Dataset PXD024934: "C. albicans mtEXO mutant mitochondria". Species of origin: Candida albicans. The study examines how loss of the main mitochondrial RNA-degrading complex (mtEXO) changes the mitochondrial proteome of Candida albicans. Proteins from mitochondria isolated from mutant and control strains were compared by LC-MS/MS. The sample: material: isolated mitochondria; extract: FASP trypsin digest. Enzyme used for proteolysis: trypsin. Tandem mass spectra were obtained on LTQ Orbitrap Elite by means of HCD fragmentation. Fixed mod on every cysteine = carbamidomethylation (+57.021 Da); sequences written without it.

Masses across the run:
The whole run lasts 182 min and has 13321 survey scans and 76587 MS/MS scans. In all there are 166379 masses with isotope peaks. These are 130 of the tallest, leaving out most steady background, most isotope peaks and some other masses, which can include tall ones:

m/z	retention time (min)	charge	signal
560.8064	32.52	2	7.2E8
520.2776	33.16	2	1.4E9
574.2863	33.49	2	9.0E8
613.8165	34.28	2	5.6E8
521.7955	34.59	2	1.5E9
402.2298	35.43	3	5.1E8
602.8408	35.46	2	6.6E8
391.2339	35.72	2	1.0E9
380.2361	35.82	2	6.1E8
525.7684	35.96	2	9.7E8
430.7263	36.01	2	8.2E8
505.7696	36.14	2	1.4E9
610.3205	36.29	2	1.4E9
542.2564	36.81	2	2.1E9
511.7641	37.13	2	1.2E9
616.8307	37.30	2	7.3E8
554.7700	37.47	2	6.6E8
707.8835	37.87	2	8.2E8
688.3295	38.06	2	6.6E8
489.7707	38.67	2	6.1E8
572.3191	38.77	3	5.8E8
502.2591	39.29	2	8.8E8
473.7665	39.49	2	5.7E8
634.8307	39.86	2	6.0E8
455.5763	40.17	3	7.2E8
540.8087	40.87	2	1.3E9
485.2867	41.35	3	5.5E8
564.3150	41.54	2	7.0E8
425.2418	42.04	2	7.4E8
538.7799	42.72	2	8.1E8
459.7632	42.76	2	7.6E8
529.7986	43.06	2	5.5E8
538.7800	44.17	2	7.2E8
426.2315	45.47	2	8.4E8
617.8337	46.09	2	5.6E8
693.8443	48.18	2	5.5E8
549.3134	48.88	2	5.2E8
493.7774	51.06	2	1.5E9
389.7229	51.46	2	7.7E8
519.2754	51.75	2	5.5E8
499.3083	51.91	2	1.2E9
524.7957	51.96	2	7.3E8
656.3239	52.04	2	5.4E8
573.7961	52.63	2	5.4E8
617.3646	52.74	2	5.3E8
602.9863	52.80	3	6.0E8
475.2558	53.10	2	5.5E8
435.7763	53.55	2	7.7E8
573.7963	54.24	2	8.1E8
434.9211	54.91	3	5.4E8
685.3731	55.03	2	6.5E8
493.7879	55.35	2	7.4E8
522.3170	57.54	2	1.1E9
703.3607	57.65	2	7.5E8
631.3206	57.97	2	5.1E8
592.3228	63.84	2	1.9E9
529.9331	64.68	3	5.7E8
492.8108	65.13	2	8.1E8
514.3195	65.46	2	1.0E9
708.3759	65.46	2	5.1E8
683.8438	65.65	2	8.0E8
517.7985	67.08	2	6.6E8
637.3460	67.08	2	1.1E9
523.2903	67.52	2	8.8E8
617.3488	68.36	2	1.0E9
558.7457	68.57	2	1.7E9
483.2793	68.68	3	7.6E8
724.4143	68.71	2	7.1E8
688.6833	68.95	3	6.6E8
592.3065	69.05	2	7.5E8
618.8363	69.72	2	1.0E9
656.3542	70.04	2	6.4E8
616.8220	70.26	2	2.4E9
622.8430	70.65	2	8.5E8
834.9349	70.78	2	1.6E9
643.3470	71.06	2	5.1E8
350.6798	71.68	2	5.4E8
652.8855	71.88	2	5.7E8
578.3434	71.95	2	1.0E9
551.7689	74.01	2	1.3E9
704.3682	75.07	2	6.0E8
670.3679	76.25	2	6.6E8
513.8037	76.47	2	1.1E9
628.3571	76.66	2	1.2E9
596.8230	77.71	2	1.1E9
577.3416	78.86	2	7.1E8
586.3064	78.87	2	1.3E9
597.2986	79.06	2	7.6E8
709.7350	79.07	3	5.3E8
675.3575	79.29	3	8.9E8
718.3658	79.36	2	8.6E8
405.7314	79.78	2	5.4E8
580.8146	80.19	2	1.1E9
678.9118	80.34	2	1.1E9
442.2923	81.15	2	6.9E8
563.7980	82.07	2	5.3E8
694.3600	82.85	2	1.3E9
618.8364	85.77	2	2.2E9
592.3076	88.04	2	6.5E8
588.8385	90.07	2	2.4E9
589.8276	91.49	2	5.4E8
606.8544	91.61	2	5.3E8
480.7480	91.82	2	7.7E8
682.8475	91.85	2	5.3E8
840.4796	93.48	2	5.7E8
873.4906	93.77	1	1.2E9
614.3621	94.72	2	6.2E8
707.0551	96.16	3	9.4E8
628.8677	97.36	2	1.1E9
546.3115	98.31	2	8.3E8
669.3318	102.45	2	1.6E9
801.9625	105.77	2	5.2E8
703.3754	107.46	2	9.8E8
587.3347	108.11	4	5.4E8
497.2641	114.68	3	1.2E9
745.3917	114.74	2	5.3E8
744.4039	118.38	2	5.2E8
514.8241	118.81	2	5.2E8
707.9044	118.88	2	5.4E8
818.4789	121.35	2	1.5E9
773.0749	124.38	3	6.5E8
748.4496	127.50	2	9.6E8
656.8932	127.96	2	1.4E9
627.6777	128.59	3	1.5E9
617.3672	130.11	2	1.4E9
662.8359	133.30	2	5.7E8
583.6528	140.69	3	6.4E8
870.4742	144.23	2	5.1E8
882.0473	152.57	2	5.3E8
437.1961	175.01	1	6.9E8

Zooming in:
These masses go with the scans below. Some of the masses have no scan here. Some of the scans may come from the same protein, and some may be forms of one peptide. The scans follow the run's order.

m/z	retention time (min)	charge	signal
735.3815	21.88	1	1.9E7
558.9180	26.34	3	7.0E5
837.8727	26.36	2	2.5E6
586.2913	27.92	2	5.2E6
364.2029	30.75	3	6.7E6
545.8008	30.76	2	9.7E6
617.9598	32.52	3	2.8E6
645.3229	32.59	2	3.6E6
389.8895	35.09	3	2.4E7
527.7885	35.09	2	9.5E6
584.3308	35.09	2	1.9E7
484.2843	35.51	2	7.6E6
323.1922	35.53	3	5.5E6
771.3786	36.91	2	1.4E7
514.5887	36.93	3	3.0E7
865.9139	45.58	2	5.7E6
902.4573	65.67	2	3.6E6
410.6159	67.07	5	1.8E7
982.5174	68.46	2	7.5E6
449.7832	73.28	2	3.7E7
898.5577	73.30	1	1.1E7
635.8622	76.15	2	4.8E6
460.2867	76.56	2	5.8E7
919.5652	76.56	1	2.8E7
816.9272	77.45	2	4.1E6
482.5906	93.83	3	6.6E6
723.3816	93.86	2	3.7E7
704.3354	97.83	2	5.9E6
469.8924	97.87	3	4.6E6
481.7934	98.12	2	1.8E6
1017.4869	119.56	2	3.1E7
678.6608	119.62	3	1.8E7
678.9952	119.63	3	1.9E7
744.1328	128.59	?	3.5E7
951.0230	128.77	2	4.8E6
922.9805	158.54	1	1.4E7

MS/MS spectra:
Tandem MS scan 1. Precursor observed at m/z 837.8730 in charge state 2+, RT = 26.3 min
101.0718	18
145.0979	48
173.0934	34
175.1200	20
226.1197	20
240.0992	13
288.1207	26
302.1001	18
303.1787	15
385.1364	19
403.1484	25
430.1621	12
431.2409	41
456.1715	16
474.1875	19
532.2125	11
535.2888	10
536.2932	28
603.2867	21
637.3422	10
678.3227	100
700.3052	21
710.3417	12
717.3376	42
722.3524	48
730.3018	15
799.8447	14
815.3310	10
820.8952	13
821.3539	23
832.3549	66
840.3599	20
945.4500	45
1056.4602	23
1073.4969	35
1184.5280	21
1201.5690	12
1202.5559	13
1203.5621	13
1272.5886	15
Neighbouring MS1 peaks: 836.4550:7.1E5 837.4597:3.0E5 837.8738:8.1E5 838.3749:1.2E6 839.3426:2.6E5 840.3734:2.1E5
Candidates:
* TADDAQQIDNGDQQR	99%
From: Lem3p (LEM3, A0A1D8PHB8)
Peak identities: 175.1200 = y1, 303.1787 = y2, 431.2409 = y3, 603.2867 = y5, 717.3376 = y6, 832.3549 = y7, 945.4500 = y8, 1073.4969 = y9, 1201.5690 = y10, 1272.5886 = y11, 173.0934 = b2, 288.1207 = b3, 403.1484 = b4, 474.1875 = b5, 730.3018 = b7, 700.3052 = y6-NH3, 815.3310 = y7-NH3, 1056.4602 = y9-NH3, 1184.5280 = y10-NH3, 385.1364 = b4-H2O, 456.1715 = b5-H2O, 145.0979 = a2, 302.1001 = internal ADD, 430.1621 = internal DDAQ, 101.0718 = Imm-Q

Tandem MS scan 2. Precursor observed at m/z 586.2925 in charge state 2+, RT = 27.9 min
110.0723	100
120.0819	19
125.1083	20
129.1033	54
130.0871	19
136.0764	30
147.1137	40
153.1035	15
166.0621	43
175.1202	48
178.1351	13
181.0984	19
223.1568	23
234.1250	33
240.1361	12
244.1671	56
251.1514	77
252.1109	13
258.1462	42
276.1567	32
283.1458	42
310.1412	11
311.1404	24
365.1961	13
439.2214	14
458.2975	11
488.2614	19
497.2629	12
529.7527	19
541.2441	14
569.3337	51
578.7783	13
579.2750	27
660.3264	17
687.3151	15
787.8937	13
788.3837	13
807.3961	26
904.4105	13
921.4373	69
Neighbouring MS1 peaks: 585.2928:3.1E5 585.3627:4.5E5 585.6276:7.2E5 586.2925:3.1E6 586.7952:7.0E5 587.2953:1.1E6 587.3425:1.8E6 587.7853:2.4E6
Candidates:
* LHNFYANHR	99%
From: Lem3p (LEM3, A0A1D8PHB8)
Peak identities: 175.1202 = y1, 497.2629 = y4, 660.3264 = y5, 807.3961 = y6, 921.4373 = y7, 529.7527 = y8 2+, 251.1514 = b2, 365.1961 = b3, 904.4105 = y7-NH3, 223.1568 = a2, 252.1109 = internal HN, 283.1458 = internal FY-CO, 311.1404 = internal FY, 110.0723 = Imm-H, 120.0819 = Imm-F, 136.0764 = Imm-Y

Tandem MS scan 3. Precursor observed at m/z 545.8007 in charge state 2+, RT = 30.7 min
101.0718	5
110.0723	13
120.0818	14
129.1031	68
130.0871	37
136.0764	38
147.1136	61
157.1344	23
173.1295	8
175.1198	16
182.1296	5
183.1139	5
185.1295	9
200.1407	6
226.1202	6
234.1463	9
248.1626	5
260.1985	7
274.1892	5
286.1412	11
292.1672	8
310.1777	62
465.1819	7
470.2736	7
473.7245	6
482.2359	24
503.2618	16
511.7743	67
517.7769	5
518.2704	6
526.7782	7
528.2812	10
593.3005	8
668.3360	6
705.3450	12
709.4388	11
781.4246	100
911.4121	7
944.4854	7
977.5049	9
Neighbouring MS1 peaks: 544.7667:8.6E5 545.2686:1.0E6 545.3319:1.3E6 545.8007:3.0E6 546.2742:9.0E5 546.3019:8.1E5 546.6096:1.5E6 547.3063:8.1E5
Candidates:
* LAERPVDYK	99%
From: Fgr39p (FGR39, A0A1D8PF33)
Peak identities: 147.1136 = y1, 310.1777 = y2, 977.5049 = y8, 185.1295 = b2, 470.2736 = b4, 781.4246 = b7, 944.4854 = b8, 129.1031 = y1-H2O, 130.0871 = y1-NH3, 292.1672 = y2-H2O, 157.1344 = a2, 136.0764 = Imm-Y

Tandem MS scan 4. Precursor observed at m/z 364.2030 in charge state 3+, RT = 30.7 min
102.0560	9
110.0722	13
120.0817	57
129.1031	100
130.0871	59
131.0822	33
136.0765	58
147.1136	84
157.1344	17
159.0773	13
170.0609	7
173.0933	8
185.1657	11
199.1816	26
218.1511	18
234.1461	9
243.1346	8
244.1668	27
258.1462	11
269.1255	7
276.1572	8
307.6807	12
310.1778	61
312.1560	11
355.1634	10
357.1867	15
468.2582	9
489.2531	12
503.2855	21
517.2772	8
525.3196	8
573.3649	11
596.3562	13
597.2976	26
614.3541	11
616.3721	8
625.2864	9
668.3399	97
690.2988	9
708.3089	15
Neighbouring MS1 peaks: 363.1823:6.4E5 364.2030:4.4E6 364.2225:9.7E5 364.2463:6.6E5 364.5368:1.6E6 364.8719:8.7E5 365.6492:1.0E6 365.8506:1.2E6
Candidates:
* LAERPVDYK	90%
From: Fgr39p (FGR39, A0A1D8PF33)
Peak identities: 147.1136 = y1, 310.1778 = y2, 489.2531 = y8 2+, 129.1031 = y1-H2O, 130.0871 = y1-NH3, 157.1344 = a2, 312.1560 = internal PVD, 357.1867 = internal AER, 468.2582 = internal RPVD, 102.0560 = Imm-E, 136.0765 = Imm-Y

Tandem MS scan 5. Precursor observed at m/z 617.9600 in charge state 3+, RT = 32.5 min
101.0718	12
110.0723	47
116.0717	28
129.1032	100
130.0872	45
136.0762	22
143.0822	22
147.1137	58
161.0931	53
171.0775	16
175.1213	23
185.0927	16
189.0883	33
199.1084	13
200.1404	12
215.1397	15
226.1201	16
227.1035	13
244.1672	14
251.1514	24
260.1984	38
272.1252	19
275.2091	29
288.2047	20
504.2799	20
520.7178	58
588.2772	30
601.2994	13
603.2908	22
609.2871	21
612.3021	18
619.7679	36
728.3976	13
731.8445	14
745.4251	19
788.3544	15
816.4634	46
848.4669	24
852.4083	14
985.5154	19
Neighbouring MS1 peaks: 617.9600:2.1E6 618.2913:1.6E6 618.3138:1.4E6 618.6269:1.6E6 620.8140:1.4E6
Candidates:
* TSTTNSDDDVAQLNDKK	90%
From: Uso6p (USO6, A0A1D8PK69)
Peak identities: 147.1137 = y1, 275.2091 = y2, 504.2799 = y4, 745.4251 = y6, 816.4634 = y7, 189.0883 = b2, 129.1032 = y1-H2O, 130.0872 = y1-NH3, 728.3976 = y6-NH3, 171.0775 = b2-H2O, 272.1252 = b3-H2O, 161.0931 = a2, 101.0718 = Imm-Q

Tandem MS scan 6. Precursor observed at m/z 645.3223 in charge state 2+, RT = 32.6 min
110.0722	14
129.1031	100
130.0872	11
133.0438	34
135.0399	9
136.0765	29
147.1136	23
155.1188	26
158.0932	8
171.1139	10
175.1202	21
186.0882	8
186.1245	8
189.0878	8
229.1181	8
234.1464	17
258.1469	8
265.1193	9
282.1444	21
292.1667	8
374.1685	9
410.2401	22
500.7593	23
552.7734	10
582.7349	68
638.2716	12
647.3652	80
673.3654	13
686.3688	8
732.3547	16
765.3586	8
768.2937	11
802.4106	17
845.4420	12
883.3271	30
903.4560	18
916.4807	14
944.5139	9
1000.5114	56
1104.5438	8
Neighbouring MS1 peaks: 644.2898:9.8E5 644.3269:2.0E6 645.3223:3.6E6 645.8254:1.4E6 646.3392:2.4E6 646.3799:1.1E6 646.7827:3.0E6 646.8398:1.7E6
Candidates:
* STNAAINDVQEK	90%
From: Uso6p (USO6, A0A1D8PK69)
Peak identities: 147.1136 = y1, 732.3547 = y6, 845.4420 = y7, 916.4807 = y8, 189.0878 = b2, 374.1685 = b4, 129.1031 = y1-H2O, 130.0872 = y1-NH3, 258.1469 = y2-H2O

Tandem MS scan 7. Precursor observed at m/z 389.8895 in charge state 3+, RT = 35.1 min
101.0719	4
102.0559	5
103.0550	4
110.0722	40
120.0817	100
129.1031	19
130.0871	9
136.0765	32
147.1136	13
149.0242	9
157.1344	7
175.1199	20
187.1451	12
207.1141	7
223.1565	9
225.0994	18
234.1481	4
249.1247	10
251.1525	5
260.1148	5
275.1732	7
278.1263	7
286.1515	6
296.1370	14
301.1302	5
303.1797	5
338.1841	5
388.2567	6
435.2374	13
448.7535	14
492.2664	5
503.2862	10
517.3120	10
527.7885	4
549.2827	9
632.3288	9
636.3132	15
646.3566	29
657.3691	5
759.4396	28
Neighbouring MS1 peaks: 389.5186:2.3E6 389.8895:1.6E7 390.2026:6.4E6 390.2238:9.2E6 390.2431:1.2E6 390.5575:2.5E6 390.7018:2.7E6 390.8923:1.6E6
Candidates:
* LASHIETIQR	99%
From: Uso6p (USO6, A0A1D8PK69)
Peak identities: 175.1199 = y1, 303.1797 = y2, 517.3120 = y4, 646.3566 = y5, 759.4396 = y6, 448.7535 = y7 2+, 492.2664 = y8 2+, 527.7885 = y9 2+, 286.1515 = y2-NH3, 157.1344 = a2, 278.1263 = internal ASH-H2O, 296.1370 = internal ASH, 338.1841 = internal SHI, 101.0719 = Imm-Q, 102.0559 = Imm-E, 110.0722 = Imm-H

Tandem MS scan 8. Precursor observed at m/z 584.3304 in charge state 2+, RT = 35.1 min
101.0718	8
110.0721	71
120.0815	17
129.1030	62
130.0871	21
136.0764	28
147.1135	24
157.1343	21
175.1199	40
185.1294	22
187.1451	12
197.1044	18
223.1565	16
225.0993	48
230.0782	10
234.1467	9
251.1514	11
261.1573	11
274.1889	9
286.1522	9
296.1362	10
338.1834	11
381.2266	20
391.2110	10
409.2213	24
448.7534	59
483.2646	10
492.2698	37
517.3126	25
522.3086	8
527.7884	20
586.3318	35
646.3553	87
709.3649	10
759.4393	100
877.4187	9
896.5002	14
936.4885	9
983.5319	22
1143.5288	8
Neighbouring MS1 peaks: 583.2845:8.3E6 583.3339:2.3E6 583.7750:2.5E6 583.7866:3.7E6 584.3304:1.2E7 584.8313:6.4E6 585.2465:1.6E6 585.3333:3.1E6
The same neutral mass as scan 7, at another charge and at about the same time. Shared peaks include that scan's y1, y4, y5, y6, y7 2+, y8 2+ and y9 2+.
Candidates:
* LASHIETIQR	99%
From: Uso6p (USO6, A0A1D8PK69)
Peak identities: 175.1199 = y1, 517.3126 = y4, 646.3553 = y5, 759.4393 = y6, 896.5002 = y7, 448.7534 = y7 2+, 983.5319 = y8, 492.2698 = y8 2+, 527.7884 = y9 2+, 185.1294 = b2, 409.2213 = b4, 522.3086 = b5, 286.1522 = y2-NH3, 483.2646 = y8-H2O 2+, 391.2110 = b4-H2O, 157.1343 = a2, 381.2266 = a4, 197.1044 = internal SH-CO, 223.1565 = internal HI-CO, 225.0993 = internal SH, 251.1514 = internal HI, 296.1362 = internal ASH, 338.1834 = internal SHI, 101.0718 = Imm-Q, 110.0721 = Imm-H

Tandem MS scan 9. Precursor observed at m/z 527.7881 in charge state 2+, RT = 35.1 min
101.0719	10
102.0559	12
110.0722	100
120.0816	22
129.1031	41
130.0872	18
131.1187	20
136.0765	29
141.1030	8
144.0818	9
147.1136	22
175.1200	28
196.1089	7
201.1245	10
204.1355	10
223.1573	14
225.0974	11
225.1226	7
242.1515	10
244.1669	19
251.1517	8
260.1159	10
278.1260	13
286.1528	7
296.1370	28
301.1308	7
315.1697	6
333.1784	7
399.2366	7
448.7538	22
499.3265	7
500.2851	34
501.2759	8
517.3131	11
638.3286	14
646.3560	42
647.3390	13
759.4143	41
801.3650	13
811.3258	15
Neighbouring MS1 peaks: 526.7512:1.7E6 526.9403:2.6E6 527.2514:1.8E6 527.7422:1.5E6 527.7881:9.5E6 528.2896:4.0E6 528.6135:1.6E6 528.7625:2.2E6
Compared with scan 8, the neutral mass is about 113.08 Da lighter. The two peak together, so the shorter may have broken off the longer in the ion source. The peaks in common include scan 8's y1, y4, y5 and y7 2+. Moved by the same mass: that scan's b4 to 296.1370 (b3 here).
Candidates:
* ASHIETIQR	99%
From: Uso6p (USO6, A0A1D8PK69)
Peak identities: 175.1200 = y1, 517.3131 = y4, 646.3560 = y5, 448.7538 = y7 2+, 296.1370 = b3, 286.1528 = y2-NH3, 399.2366 = y3-NH3, 500.2851 = y4-NH3, 315.1697 = y5-NH3 2+, 278.1260 = b3-H2O, 196.1089 = b4-H2O 2+, 223.1573 = internal HI-CO, 225.0974 = internal SH, 242.1515 = internal IQ, 251.1517 = internal HI, 101.0719 = Imm-Q, 102.0559 = Imm-E, 110.0722 = Imm-H

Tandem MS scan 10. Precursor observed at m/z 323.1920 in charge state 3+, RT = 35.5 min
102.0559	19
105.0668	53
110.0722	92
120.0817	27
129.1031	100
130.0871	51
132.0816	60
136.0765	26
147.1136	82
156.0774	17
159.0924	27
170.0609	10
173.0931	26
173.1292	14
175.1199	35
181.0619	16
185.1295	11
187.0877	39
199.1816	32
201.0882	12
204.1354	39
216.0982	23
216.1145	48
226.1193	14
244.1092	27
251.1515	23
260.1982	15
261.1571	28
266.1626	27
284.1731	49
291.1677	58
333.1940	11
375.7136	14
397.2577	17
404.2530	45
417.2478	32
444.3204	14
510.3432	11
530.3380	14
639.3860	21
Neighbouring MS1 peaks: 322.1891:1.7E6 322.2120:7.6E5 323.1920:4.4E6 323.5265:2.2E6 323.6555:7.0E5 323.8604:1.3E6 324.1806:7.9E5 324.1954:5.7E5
Candidates:
* LSQELLHK	99%
From: Uso6p (USO6, A0A1D8PK69)
Peak identities: 147.1136 = y1, 284.1731 = y2, 397.2577 = y3, 510.3432 = y4, 639.3860 = y5, 129.1031 = y1-H2O, 130.0871 = y1-NH3, 266.1626 = y2-H2O, 375.7136 = y6-NH3 2+, 173.1292 = a2, 102.0559 = Imm-E, 110.0722 = Imm-H

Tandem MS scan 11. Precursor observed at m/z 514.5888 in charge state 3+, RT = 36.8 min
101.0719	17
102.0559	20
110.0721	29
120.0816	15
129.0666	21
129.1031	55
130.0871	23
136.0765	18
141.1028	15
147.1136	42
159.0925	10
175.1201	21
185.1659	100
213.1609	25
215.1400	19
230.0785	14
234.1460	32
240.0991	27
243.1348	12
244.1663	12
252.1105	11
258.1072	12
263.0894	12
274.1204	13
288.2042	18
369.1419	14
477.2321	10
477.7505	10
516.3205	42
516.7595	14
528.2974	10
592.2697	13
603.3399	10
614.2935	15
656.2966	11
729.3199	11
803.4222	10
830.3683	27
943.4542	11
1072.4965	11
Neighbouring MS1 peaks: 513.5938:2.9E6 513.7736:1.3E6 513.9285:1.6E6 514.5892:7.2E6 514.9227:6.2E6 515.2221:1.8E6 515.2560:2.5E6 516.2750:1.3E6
Candidates:
* VLEQEITDHNESK	99%
From: Uso6p (USO6, A0A1D8PK69)
Peak identities: 147.1136 = y1, 234.1460 = y2, 477.2321 = y4, 614.2935 = y5, 729.3199 = y6, 830.3683 = y7, 943.4542 = y8, 1072.4965 = y9, 213.1609 = b2, 129.1031 = y1-H2O, 130.0871 = y1-NH3, 592.2697 = y10-NH3 2+, 656.2966 = y11-H2O 2+, 185.1659 = a2, 215.1400 = internal IT, 243.1348 = internal LE, 252.1105 = internal HN, 101.0719 = Imm-Q, 102.0559 = Imm-E, 110.0721 = Imm-H

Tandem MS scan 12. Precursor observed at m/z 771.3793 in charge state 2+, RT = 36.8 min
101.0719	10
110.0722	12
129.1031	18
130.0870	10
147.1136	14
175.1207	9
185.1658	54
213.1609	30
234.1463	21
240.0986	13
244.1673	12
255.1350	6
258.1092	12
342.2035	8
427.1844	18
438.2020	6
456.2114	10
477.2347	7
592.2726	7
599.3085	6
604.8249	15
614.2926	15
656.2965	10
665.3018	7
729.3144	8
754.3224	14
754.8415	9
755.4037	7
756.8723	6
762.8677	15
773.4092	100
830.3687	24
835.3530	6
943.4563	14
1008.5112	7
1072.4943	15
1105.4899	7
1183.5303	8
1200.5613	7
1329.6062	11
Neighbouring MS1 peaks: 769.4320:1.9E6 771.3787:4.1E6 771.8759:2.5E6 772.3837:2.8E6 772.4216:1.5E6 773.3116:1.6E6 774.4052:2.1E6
Same neutral mass as scan 11, in a different charge state and at about the same time. Shared peaks include scan 11's y1, y2, y4, y5, y6, y7, y8 and y9.
Candidates:
* VLEQEITDHNESK	99%
From: Uso6p (USO6, A0A1D8PK69)
Peak identities: 147.1136 = y1, 234.1463 = y2, 477.2347 = y4, 614.2926 = y5, 729.3144 = y6, 830.3687 = y7, 943.4563 = y8, 1072.4943 = y9, 1200.5613 = y10, 1329.6062 = y11, 665.3018 = y11 2+, 213.1609 = b2, 342.2035 = b3, 599.3085 = b5, 129.1031 = y1-H2O, 130.0870 = y1-NH3, 1183.5303 = y10-NH3, 592.2726 = y10-NH3 2+, 656.2965 = y11-H2O 2+, 185.1658 = a2, 762.8677 = p-NH3 2+, 240.0986 = internal EQ-H2O, 258.1092 = internal EQ, 101.0719 = Imm-Q, 110.0722 = Imm-H

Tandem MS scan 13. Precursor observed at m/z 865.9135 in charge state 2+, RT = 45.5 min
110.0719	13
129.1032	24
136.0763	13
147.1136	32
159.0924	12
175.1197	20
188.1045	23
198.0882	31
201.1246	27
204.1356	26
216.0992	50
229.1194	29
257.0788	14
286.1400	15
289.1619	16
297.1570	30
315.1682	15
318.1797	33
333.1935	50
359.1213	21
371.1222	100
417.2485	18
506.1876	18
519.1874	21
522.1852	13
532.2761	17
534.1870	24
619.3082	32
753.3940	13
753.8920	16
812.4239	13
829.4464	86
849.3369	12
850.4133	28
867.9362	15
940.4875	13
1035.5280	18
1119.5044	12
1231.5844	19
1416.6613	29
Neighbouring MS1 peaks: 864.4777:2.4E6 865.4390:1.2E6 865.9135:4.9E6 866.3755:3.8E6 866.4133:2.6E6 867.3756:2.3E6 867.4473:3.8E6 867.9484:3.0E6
Candidates:
* NTVGQNCQPLSDVNGK	99%
From: Lem3p (LEM3, A0A1D8PHB8)
Peak identities: 147.1136 = y1, 204.1356 = y2, 318.1797 = y3, 417.2485 = y4, 532.2761 = y5, 619.3082 = y6, 829.4464 = y8, 1231.5844 = y11, 1416.6613 = y13, 216.0992 = b2, 315.1682 = b3, 129.1032 = y1-H2O, 812.4239 = y8-NH3, 940.4875 = y9-NH3, 198.0882 = b2-H2O, 297.1570 = b3-H2O, 188.1045 = a2, 201.1246 = internal TV

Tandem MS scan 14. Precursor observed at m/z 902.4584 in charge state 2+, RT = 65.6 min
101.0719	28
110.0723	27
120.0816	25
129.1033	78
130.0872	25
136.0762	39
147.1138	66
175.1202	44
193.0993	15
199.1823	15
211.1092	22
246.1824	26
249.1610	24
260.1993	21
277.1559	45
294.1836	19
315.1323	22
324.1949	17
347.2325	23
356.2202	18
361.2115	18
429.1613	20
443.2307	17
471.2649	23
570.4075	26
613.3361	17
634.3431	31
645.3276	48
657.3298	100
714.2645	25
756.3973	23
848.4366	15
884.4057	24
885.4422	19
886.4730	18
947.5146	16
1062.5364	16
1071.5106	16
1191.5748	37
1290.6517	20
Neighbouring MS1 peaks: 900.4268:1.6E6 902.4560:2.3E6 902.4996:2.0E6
Candidates: no reliable match

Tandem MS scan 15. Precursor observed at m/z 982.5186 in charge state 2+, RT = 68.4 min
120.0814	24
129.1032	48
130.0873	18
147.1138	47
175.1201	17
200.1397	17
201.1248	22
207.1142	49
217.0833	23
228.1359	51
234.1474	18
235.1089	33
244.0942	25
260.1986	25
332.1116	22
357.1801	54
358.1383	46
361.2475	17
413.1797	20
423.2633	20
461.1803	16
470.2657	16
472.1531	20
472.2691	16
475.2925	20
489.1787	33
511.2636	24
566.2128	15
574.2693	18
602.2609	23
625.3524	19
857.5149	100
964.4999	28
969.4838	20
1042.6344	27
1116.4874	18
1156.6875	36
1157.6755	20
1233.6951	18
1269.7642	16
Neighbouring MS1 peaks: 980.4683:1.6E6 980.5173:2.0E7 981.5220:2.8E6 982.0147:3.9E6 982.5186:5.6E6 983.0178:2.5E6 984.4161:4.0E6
Candidates:
* SFSEDQLNGKPATLNTIK at M+1	99%
From: Lem3p (LEM3, A0A1D8PHB8)
Peak identities: 147.1138 = y1, 260.1986 = y2, 361.2475 = y3, 475.2925 = y4, 857.5149 = y8, 1042.6344 = y10, 1156.6875 = y11, 1269.7642 = y12, 235.1089 = b2, 566.2128 = b5, 129.1032 = y1-H2O, 130.0873 = y1-NH3, 207.1142 = a2, 332.1116 = internal SED, 357.1801 = internal DQL, 120.0814 = Imm-F

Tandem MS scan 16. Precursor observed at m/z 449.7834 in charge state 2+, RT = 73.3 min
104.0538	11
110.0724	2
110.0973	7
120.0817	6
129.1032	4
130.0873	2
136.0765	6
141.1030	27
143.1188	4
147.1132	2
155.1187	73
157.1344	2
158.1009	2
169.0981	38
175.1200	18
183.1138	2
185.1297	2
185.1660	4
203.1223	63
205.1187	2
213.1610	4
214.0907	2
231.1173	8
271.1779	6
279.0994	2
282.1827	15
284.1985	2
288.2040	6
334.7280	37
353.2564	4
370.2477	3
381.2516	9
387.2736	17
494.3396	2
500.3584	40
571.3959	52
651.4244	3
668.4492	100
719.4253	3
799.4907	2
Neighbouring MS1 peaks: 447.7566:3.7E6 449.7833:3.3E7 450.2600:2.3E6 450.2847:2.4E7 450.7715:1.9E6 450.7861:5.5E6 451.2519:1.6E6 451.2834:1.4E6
Candidates:
* VMPAIVIR	99%
From: Large ribosomal subunit protein uL14 (RPL23A, A0A1D8PPT5)
Peak identities: 175.1200 = y1, 288.2040 = y2, 387.2736 = y3, 500.3584 = y4, 571.3959 = y5, 668.4492 = y6, 334.7280 = y6 2+, 799.4907 = y7, 231.1173 = b2, 271.1779 = y2-NH3, 370.2477 = y3-NH3, 651.4244 = y6-NH3, 203.1223 = a2, 141.1030 = internal PA-CO, 157.1344 = internal AI-CO, 169.0981 = internal PA, 185.1297 = internal AI, 185.1660 = internal IV-CO, 213.1610 = internal IV, 282.1827 = internal PAI, 284.1985 = internal AIV, 381.2516 = internal PAIV, 494.3396 = internal PAIVI, 104.0538 = Imm-M

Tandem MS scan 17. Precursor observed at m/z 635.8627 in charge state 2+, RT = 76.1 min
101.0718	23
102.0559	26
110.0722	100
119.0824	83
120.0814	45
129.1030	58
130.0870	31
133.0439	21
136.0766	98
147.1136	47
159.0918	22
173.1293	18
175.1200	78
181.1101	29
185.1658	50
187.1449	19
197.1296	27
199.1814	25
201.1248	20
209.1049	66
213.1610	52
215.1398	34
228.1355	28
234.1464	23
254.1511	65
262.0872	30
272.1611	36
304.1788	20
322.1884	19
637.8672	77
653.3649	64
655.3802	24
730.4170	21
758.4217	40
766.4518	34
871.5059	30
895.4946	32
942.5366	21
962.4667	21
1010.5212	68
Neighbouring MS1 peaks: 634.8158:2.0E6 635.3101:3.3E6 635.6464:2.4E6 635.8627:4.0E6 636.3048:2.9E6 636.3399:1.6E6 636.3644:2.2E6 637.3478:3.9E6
Candidates:
* LNTAIEQVVAGR	90%
From: Uso6p (USO6, A0A1D8PK69)
Peak identities: 175.1200 = y1, 758.4217 = y7, 871.5059 = y8, 942.5366 = y9, 228.1355 = b2, 101.0718 = Imm-Q, 102.0559 = Imm-E
Likely co-fragmented peptide: TCDEITTYLR (2+), giving 262.0872 = b2, 653.3649 = y5, 766.4518 = y6, 895.4946 = y7, 1010.5212 = y8

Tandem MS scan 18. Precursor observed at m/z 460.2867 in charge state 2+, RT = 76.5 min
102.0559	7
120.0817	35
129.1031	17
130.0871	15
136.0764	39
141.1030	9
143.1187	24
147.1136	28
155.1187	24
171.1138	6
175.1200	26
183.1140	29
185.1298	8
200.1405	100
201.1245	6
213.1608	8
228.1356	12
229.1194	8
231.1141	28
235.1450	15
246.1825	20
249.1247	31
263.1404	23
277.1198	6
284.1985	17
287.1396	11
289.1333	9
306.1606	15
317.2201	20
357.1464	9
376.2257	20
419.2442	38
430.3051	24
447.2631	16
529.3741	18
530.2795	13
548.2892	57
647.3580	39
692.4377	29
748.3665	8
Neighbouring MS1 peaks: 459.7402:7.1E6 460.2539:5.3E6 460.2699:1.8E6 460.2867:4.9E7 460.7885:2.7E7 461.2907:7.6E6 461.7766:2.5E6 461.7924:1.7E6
Candidates:
* NLYVLAVK	99%
From: Large ribosomal subunit protein uL14 (RPL23A, A0A1D8PPT5)
Peak identities: 147.1136 = y1, 246.1825 = y2, 317.2201 = y3, 430.3051 = y4, 529.3741 = y5, 692.4377 = y6, 228.1356 = b2, 129.1031 = y1-H2O, 130.0871 = y1-NH3, 200.1405 = a2, 284.1985 = internal VLA, 376.2257 = internal LYV, 447.2631 = internal YVLA, 136.0764 = Imm-Y

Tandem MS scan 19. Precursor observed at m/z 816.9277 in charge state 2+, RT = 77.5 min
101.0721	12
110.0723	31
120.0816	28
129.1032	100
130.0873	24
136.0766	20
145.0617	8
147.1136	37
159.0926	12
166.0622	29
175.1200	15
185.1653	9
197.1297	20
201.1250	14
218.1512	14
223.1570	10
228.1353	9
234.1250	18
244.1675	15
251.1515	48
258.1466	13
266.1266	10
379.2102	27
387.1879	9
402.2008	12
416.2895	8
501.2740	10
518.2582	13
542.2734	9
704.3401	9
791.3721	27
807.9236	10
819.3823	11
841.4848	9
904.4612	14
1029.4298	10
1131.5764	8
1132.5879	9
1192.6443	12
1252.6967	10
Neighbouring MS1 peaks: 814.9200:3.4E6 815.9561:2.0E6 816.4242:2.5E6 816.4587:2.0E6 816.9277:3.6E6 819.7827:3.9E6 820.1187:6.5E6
Candidates:
* KTGDVNLLSWNQEK at M+1	99%
From: Lem3p (LEM3, A0A1D8PHB8)
Peak identities: 147.1136 = y1, 518.2582 = y4, 704.3401 = y5, 791.3721 = y6, 904.4612 = y7, 1131.5764 = y9, 402.2008 = b4, 501.2740 = b5, 841.4848 = b8, 129.1032 = y1-H2O, 130.0873 = y1-NH3, 258.1466 = y2-H2O, 387.1879 = y3-NH3, 807.9236 = p-NH3 2+, 101.0721 = Imm-Q, 159.0926 = Imm-W, 1132.5879 = y9 isotope

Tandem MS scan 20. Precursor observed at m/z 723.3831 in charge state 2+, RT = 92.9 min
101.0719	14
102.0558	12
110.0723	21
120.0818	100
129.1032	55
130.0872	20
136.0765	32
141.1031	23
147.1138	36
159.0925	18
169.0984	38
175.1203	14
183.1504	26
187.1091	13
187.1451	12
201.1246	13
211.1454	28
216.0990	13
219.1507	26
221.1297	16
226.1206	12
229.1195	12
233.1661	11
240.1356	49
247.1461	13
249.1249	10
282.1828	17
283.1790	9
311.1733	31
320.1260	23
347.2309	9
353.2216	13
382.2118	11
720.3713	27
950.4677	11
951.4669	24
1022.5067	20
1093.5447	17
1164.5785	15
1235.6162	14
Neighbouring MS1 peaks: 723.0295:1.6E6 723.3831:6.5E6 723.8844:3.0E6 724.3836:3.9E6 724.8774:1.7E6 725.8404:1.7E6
Candidates:
* LPAAAAGDMVMATVK	99%
From: Large ribosomal subunit protein uL14 (RPL23A, A0A1D8PPT5)
Peak identities: 147.1138 = y1, 347.2309 = y3, 951.4669 = y9, 1022.5067 = y10, 1093.5447 = y11, 1164.5785 = y12, 1235.6162 = y13, 211.1454 = b2, 282.1828 = b3, 353.2216 = b4, 129.1032 = y1-H2O, 130.0872 = y1-NH3, 183.1504 = a2, 240.1356 = internal PAA, 311.1733 = internal PAAA, 382.2118 = internal PAAAA

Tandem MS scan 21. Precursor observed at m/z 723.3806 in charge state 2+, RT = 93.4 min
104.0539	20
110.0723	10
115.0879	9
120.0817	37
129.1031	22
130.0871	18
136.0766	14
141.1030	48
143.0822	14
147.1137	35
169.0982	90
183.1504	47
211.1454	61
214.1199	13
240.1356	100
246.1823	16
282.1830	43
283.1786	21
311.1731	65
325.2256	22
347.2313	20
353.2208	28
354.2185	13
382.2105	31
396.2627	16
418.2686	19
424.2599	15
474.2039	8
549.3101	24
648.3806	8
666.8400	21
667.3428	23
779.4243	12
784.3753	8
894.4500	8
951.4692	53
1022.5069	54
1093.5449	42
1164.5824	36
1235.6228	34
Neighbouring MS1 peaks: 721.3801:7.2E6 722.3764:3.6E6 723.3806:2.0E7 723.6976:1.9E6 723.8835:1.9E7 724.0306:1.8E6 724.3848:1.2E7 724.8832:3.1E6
The same precursor as scan 20. Shared peaks include that scan's b4, y1, y3, y9, y10, y11, y12 and y13.
Candidates:
* LPAAAAGDMVMATVK	99%
From: Large ribosomal subunit protein uL14 (RPL23A, A0A1D8PPT5)
Peak identities: 147.1137 = y1, 246.1823 = y2, 347.2313 = y3, 418.2686 = y4, 549.3101 = y5, 648.3806 = y6, 779.4243 = y7, 894.4500 = y8, 951.4692 = y9, 1022.5069 = y10, 1093.5449 = y11, 1164.5824 = y12, 1235.6228 = y13, 666.8400 = y14 2+, 211.1454 = b2, 282.1830 = b3, 353.2208 = b4, 424.2599 = b5, 667.3428 = b8, 129.1031 = y1-H2O, 130.0871 = y1-NH3, 183.1504 = a2, 325.2256 = a4, 396.2627 = a5, 115.0879 = internal AA-CO, 141.1030 = internal PA-CO, 143.0822 = internal AA, 169.0982 = internal PA, 214.1199 = internal AAA, 240.1356 = internal PAA, 311.1731 = internal PAAA, 382.2105 = internal PAAAA, 104.0539 = Imm-M

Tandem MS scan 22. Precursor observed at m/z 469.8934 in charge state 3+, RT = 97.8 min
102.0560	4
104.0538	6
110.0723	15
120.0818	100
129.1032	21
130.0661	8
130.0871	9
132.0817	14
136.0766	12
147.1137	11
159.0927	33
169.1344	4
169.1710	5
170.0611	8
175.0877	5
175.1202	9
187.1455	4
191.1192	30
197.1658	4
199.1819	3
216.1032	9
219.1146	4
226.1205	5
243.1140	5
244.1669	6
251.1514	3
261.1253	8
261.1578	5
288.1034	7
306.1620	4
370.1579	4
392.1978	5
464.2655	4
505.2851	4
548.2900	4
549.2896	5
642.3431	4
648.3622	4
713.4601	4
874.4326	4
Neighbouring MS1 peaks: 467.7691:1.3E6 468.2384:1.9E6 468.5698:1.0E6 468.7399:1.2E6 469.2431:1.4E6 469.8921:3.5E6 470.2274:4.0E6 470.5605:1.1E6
Candidates:
* AFWETMHLMNK	99%
From: Fgr39p (FGR39, A0A1D8PF33)
Peak identities: 147.1137 = y1, 261.1578 = y2, 392.1978 = y3, 505.2851 = y4, 642.3431 = y5, 874.4326 = y7, 219.1146 = b2, 129.1032 = y1-H2O, 130.0871 = y1-NH3, 191.1192 = a2, 251.1514 = internal HL, 370.1579 = internal TMH, 102.0560 = Imm-E, 104.0538 = Imm-M, 110.0723 = Imm-H, 120.0818 = Imm-F, 159.0927 = Imm-W

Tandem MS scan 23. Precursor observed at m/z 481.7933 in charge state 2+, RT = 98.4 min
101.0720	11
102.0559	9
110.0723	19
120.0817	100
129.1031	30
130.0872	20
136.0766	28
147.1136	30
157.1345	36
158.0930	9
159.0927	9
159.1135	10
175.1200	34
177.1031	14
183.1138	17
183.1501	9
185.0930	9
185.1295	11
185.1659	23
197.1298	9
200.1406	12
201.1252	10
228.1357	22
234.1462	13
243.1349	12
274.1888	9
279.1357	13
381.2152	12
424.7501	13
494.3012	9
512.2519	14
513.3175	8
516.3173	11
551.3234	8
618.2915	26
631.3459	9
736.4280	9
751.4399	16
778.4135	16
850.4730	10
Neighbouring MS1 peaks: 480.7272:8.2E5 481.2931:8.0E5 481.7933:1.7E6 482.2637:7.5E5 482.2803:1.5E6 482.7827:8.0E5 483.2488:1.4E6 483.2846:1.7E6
Candidates:
* LPSIFSAVK at M+1	70%
* LSPLFKEK at M+1	30%
Another sequence also explains some of the peaks.
From: Fgr39p (FGR39, A0A1D8PF33), if the peptide is right
Peak identities under the best match: 147.1136 = y1, 551.3234 = y5, 751.4399 = y7, 424.7501 = y8 2+, 129.1031 = y1-H2O, 130.0872 = y1-NH3, 183.1501 = a2, 120.0817 = Imm-F

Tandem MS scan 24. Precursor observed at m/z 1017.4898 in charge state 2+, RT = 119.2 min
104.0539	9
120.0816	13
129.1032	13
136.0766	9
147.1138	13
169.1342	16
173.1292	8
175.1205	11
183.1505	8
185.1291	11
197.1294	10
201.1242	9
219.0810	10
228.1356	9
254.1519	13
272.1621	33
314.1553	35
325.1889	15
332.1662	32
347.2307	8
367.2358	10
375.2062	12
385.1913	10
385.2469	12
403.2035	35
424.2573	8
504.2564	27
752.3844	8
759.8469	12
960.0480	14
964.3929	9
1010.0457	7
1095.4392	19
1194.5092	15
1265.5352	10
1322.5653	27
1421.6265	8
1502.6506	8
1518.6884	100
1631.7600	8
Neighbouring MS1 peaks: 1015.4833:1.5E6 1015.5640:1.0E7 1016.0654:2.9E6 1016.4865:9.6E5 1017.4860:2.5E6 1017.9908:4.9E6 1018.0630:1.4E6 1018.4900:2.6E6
Candidates:
* MSLALPVGAVMNCADNSGAR	99%
From: Large ribosomal subunit protein uL14 (RPL23A, A0A1D8PPT5)
Peak identities: 175.1205 = y1, 504.2564 = y5, 964.3929 = y9, 1095.4392 = y10, 1194.5092 = y11, 1265.5352 = y12, 1322.5653 = y13, 1421.6265 = y14, 1518.6884 = y15, 759.8469 = y15 2+, 1631.7600 = y16, 219.0810 = b2, 332.1662 = b3, 403.2035 = b4, 314.1553 = b3-H2O, 385.1913 = b4-H2O, 375.2062 = a4, 169.1342 = internal PV-CO, 173.1292 = internal SL-CO, 185.1291 = internal LA, 197.1294 = internal PV, 201.1242 = internal SL, 228.1356 = internal VGA, 254.1519 = internal PVG, 272.1621 = internal SLA, 325.1889 = internal PVGA, 367.2358 = internal LPVG, 385.2469 = internal SLAL, 424.2573 = internal PVGAV, 104.0539 = Imm-M

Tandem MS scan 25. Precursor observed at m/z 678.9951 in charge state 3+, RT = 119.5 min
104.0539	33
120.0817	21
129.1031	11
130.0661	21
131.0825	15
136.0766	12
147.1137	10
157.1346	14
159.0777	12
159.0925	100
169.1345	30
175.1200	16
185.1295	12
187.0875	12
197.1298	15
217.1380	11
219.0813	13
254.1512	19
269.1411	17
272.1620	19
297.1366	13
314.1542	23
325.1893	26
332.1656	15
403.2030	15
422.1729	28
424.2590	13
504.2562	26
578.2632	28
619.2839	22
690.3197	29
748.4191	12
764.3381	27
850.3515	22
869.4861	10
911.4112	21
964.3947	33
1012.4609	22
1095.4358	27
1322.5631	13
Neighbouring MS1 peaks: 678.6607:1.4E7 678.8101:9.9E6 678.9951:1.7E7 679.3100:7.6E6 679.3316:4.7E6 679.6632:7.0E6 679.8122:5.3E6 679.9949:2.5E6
Candidates:
* MSLALPVGAVMNCADNSGAR at M+1	99%
From: Large ribosomal subunit protein uL14 (RPL23A, A0A1D8PPT5)
Peak identities: 175.1200 = y1, 504.2562 = y5, 619.2839 = y6, 690.3197 = y7, 850.3515 = y8, 964.3947 = y9, 1095.4358 = y10, 1322.5631 = y13, 219.0813 = b2, 332.1656 = b3, 403.2030 = b4, 314.1542 = b3-H2O, 254.1512 = internal PVG, 272.1620 = internal SLA, 325.1893 = internal PVGA, 424.2590 = internal PVGAV, 104.0539 = Imm-M

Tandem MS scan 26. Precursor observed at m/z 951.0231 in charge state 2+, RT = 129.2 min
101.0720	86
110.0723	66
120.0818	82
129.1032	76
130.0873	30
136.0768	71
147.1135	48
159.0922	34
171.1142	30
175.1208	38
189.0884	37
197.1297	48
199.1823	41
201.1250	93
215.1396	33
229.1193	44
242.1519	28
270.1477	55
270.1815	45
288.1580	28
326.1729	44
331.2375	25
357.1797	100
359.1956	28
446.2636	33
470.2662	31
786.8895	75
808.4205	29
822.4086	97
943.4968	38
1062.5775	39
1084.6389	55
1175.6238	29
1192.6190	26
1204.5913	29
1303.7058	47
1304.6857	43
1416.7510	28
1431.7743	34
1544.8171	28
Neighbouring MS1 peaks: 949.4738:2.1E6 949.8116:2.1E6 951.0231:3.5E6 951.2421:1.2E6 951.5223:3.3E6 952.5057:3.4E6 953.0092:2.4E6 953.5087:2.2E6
Candidates:
* DLQIQQLTDELSELKK	90%
From: Uso6p (USO6, A0A1D8PK69)
Peak identities: 147.1135 = y1, 1062.5775 = y9, 1303.7058 = y11, 1431.7743 = y12, 229.1193 = b2, 357.1797 = b3, 470.2662 = b4, 129.1032 = y1-H2O, 130.0873 = y1-NH3, 943.4968 = y8-H2O, 201.1250 = a2, 101.0720 = Imm-Q

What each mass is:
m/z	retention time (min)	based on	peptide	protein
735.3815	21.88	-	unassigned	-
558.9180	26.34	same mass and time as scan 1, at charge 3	TADDAQQIDNGDQQR	LEM3
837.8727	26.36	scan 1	TADDAQQIDNGDQQR	LEM3
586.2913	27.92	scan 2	LHNFYANHR	LEM3
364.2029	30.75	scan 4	LAERPVDYK	FGR39
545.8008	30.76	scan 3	LAERPVDYK	FGR39
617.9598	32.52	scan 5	TSTTNSDDDVAQLNDKK	USO6
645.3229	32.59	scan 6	STNAAINDVQEK	USO6
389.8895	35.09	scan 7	LASHIETIQR	USO6
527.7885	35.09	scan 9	ASHIETIQR	USO6
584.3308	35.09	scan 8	LASHIETIQR	USO6
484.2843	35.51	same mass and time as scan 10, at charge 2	LSQELLHK	USO6
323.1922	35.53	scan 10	LSQELLHK	USO6
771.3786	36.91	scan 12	VLEQEITDHNESK	USO6
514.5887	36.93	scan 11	VLEQEITDHNESK	USO6
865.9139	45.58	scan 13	NTVGQNCQPLSDVNGK	LEM3
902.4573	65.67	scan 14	unassigned	-
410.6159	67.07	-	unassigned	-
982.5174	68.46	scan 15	SFSEDQLNGKPATLNTIK at M+1	LEM3
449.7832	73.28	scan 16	VMPAIVIR	RPL23A
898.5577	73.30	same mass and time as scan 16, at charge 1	VMPAIVIR	RPL23A
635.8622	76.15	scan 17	LNTAIEQVVAGR	USO6
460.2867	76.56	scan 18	NLYVLAVK	RPL23A
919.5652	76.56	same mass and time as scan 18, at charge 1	NLYVLAVK	RPL23A
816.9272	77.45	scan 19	KTGDVNLLSWNQEK at M+1	LEM3
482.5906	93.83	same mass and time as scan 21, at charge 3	LPAAAAGDMVMATVK	RPL23A
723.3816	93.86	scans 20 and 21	LPAAAAGDMVMATVK	RPL23A
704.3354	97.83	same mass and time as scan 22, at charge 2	AFWETMHLMNK	FGR39
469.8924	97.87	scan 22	AFWETMHLMNK	FGR39
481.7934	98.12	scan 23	LPSIFSAVK at M+1 (uncertain)	FGR39, if the peptide is right
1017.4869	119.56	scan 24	MSLALPVGAVMNCADNSGAR	RPL23A
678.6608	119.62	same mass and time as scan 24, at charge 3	MSLALPVGAVMNCADNSGAR	RPL23A
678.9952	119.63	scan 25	MSLALPVGAVMNCADNSGAR at M+1	RPL23A
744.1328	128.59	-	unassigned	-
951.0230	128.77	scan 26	DLQIQQLTDELSELKK	USO6
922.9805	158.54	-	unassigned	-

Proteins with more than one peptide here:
- Scans 1, 2, 13, 15 and 19: 5 peptides of Lem3p (LEM3, A0A1D8PHB8). These scans cover residues 4-18, 182-190, 195-228 and 406-419 of its 439 residues.
- Scans 3, 4 and 22: 2 peptides of Fgr39p (FGR39, A0A1D8PF33). These scans cover residues 50-58 and 116-126 of its 187 residues. Scan 23 may belong here too.
- Scans 5, 6, 7, 8, 9, 10, 11, 12, 17 and 26: 8 peptides of Uso6p (USO6, A0A1D8PK69). These scans cover residues 36-45, 155-195, 291-298, 571-587 and 631-642 of its 1130 residues.
- Scans 16, 18, 20, 21, 24 and 25: 4 peptides of Large ribosomal subunit protein uL14 (RPL23A, A0A1D8PPT5). These scans cover residues 13-40, 49-63 and 73-80 of its 137 residues.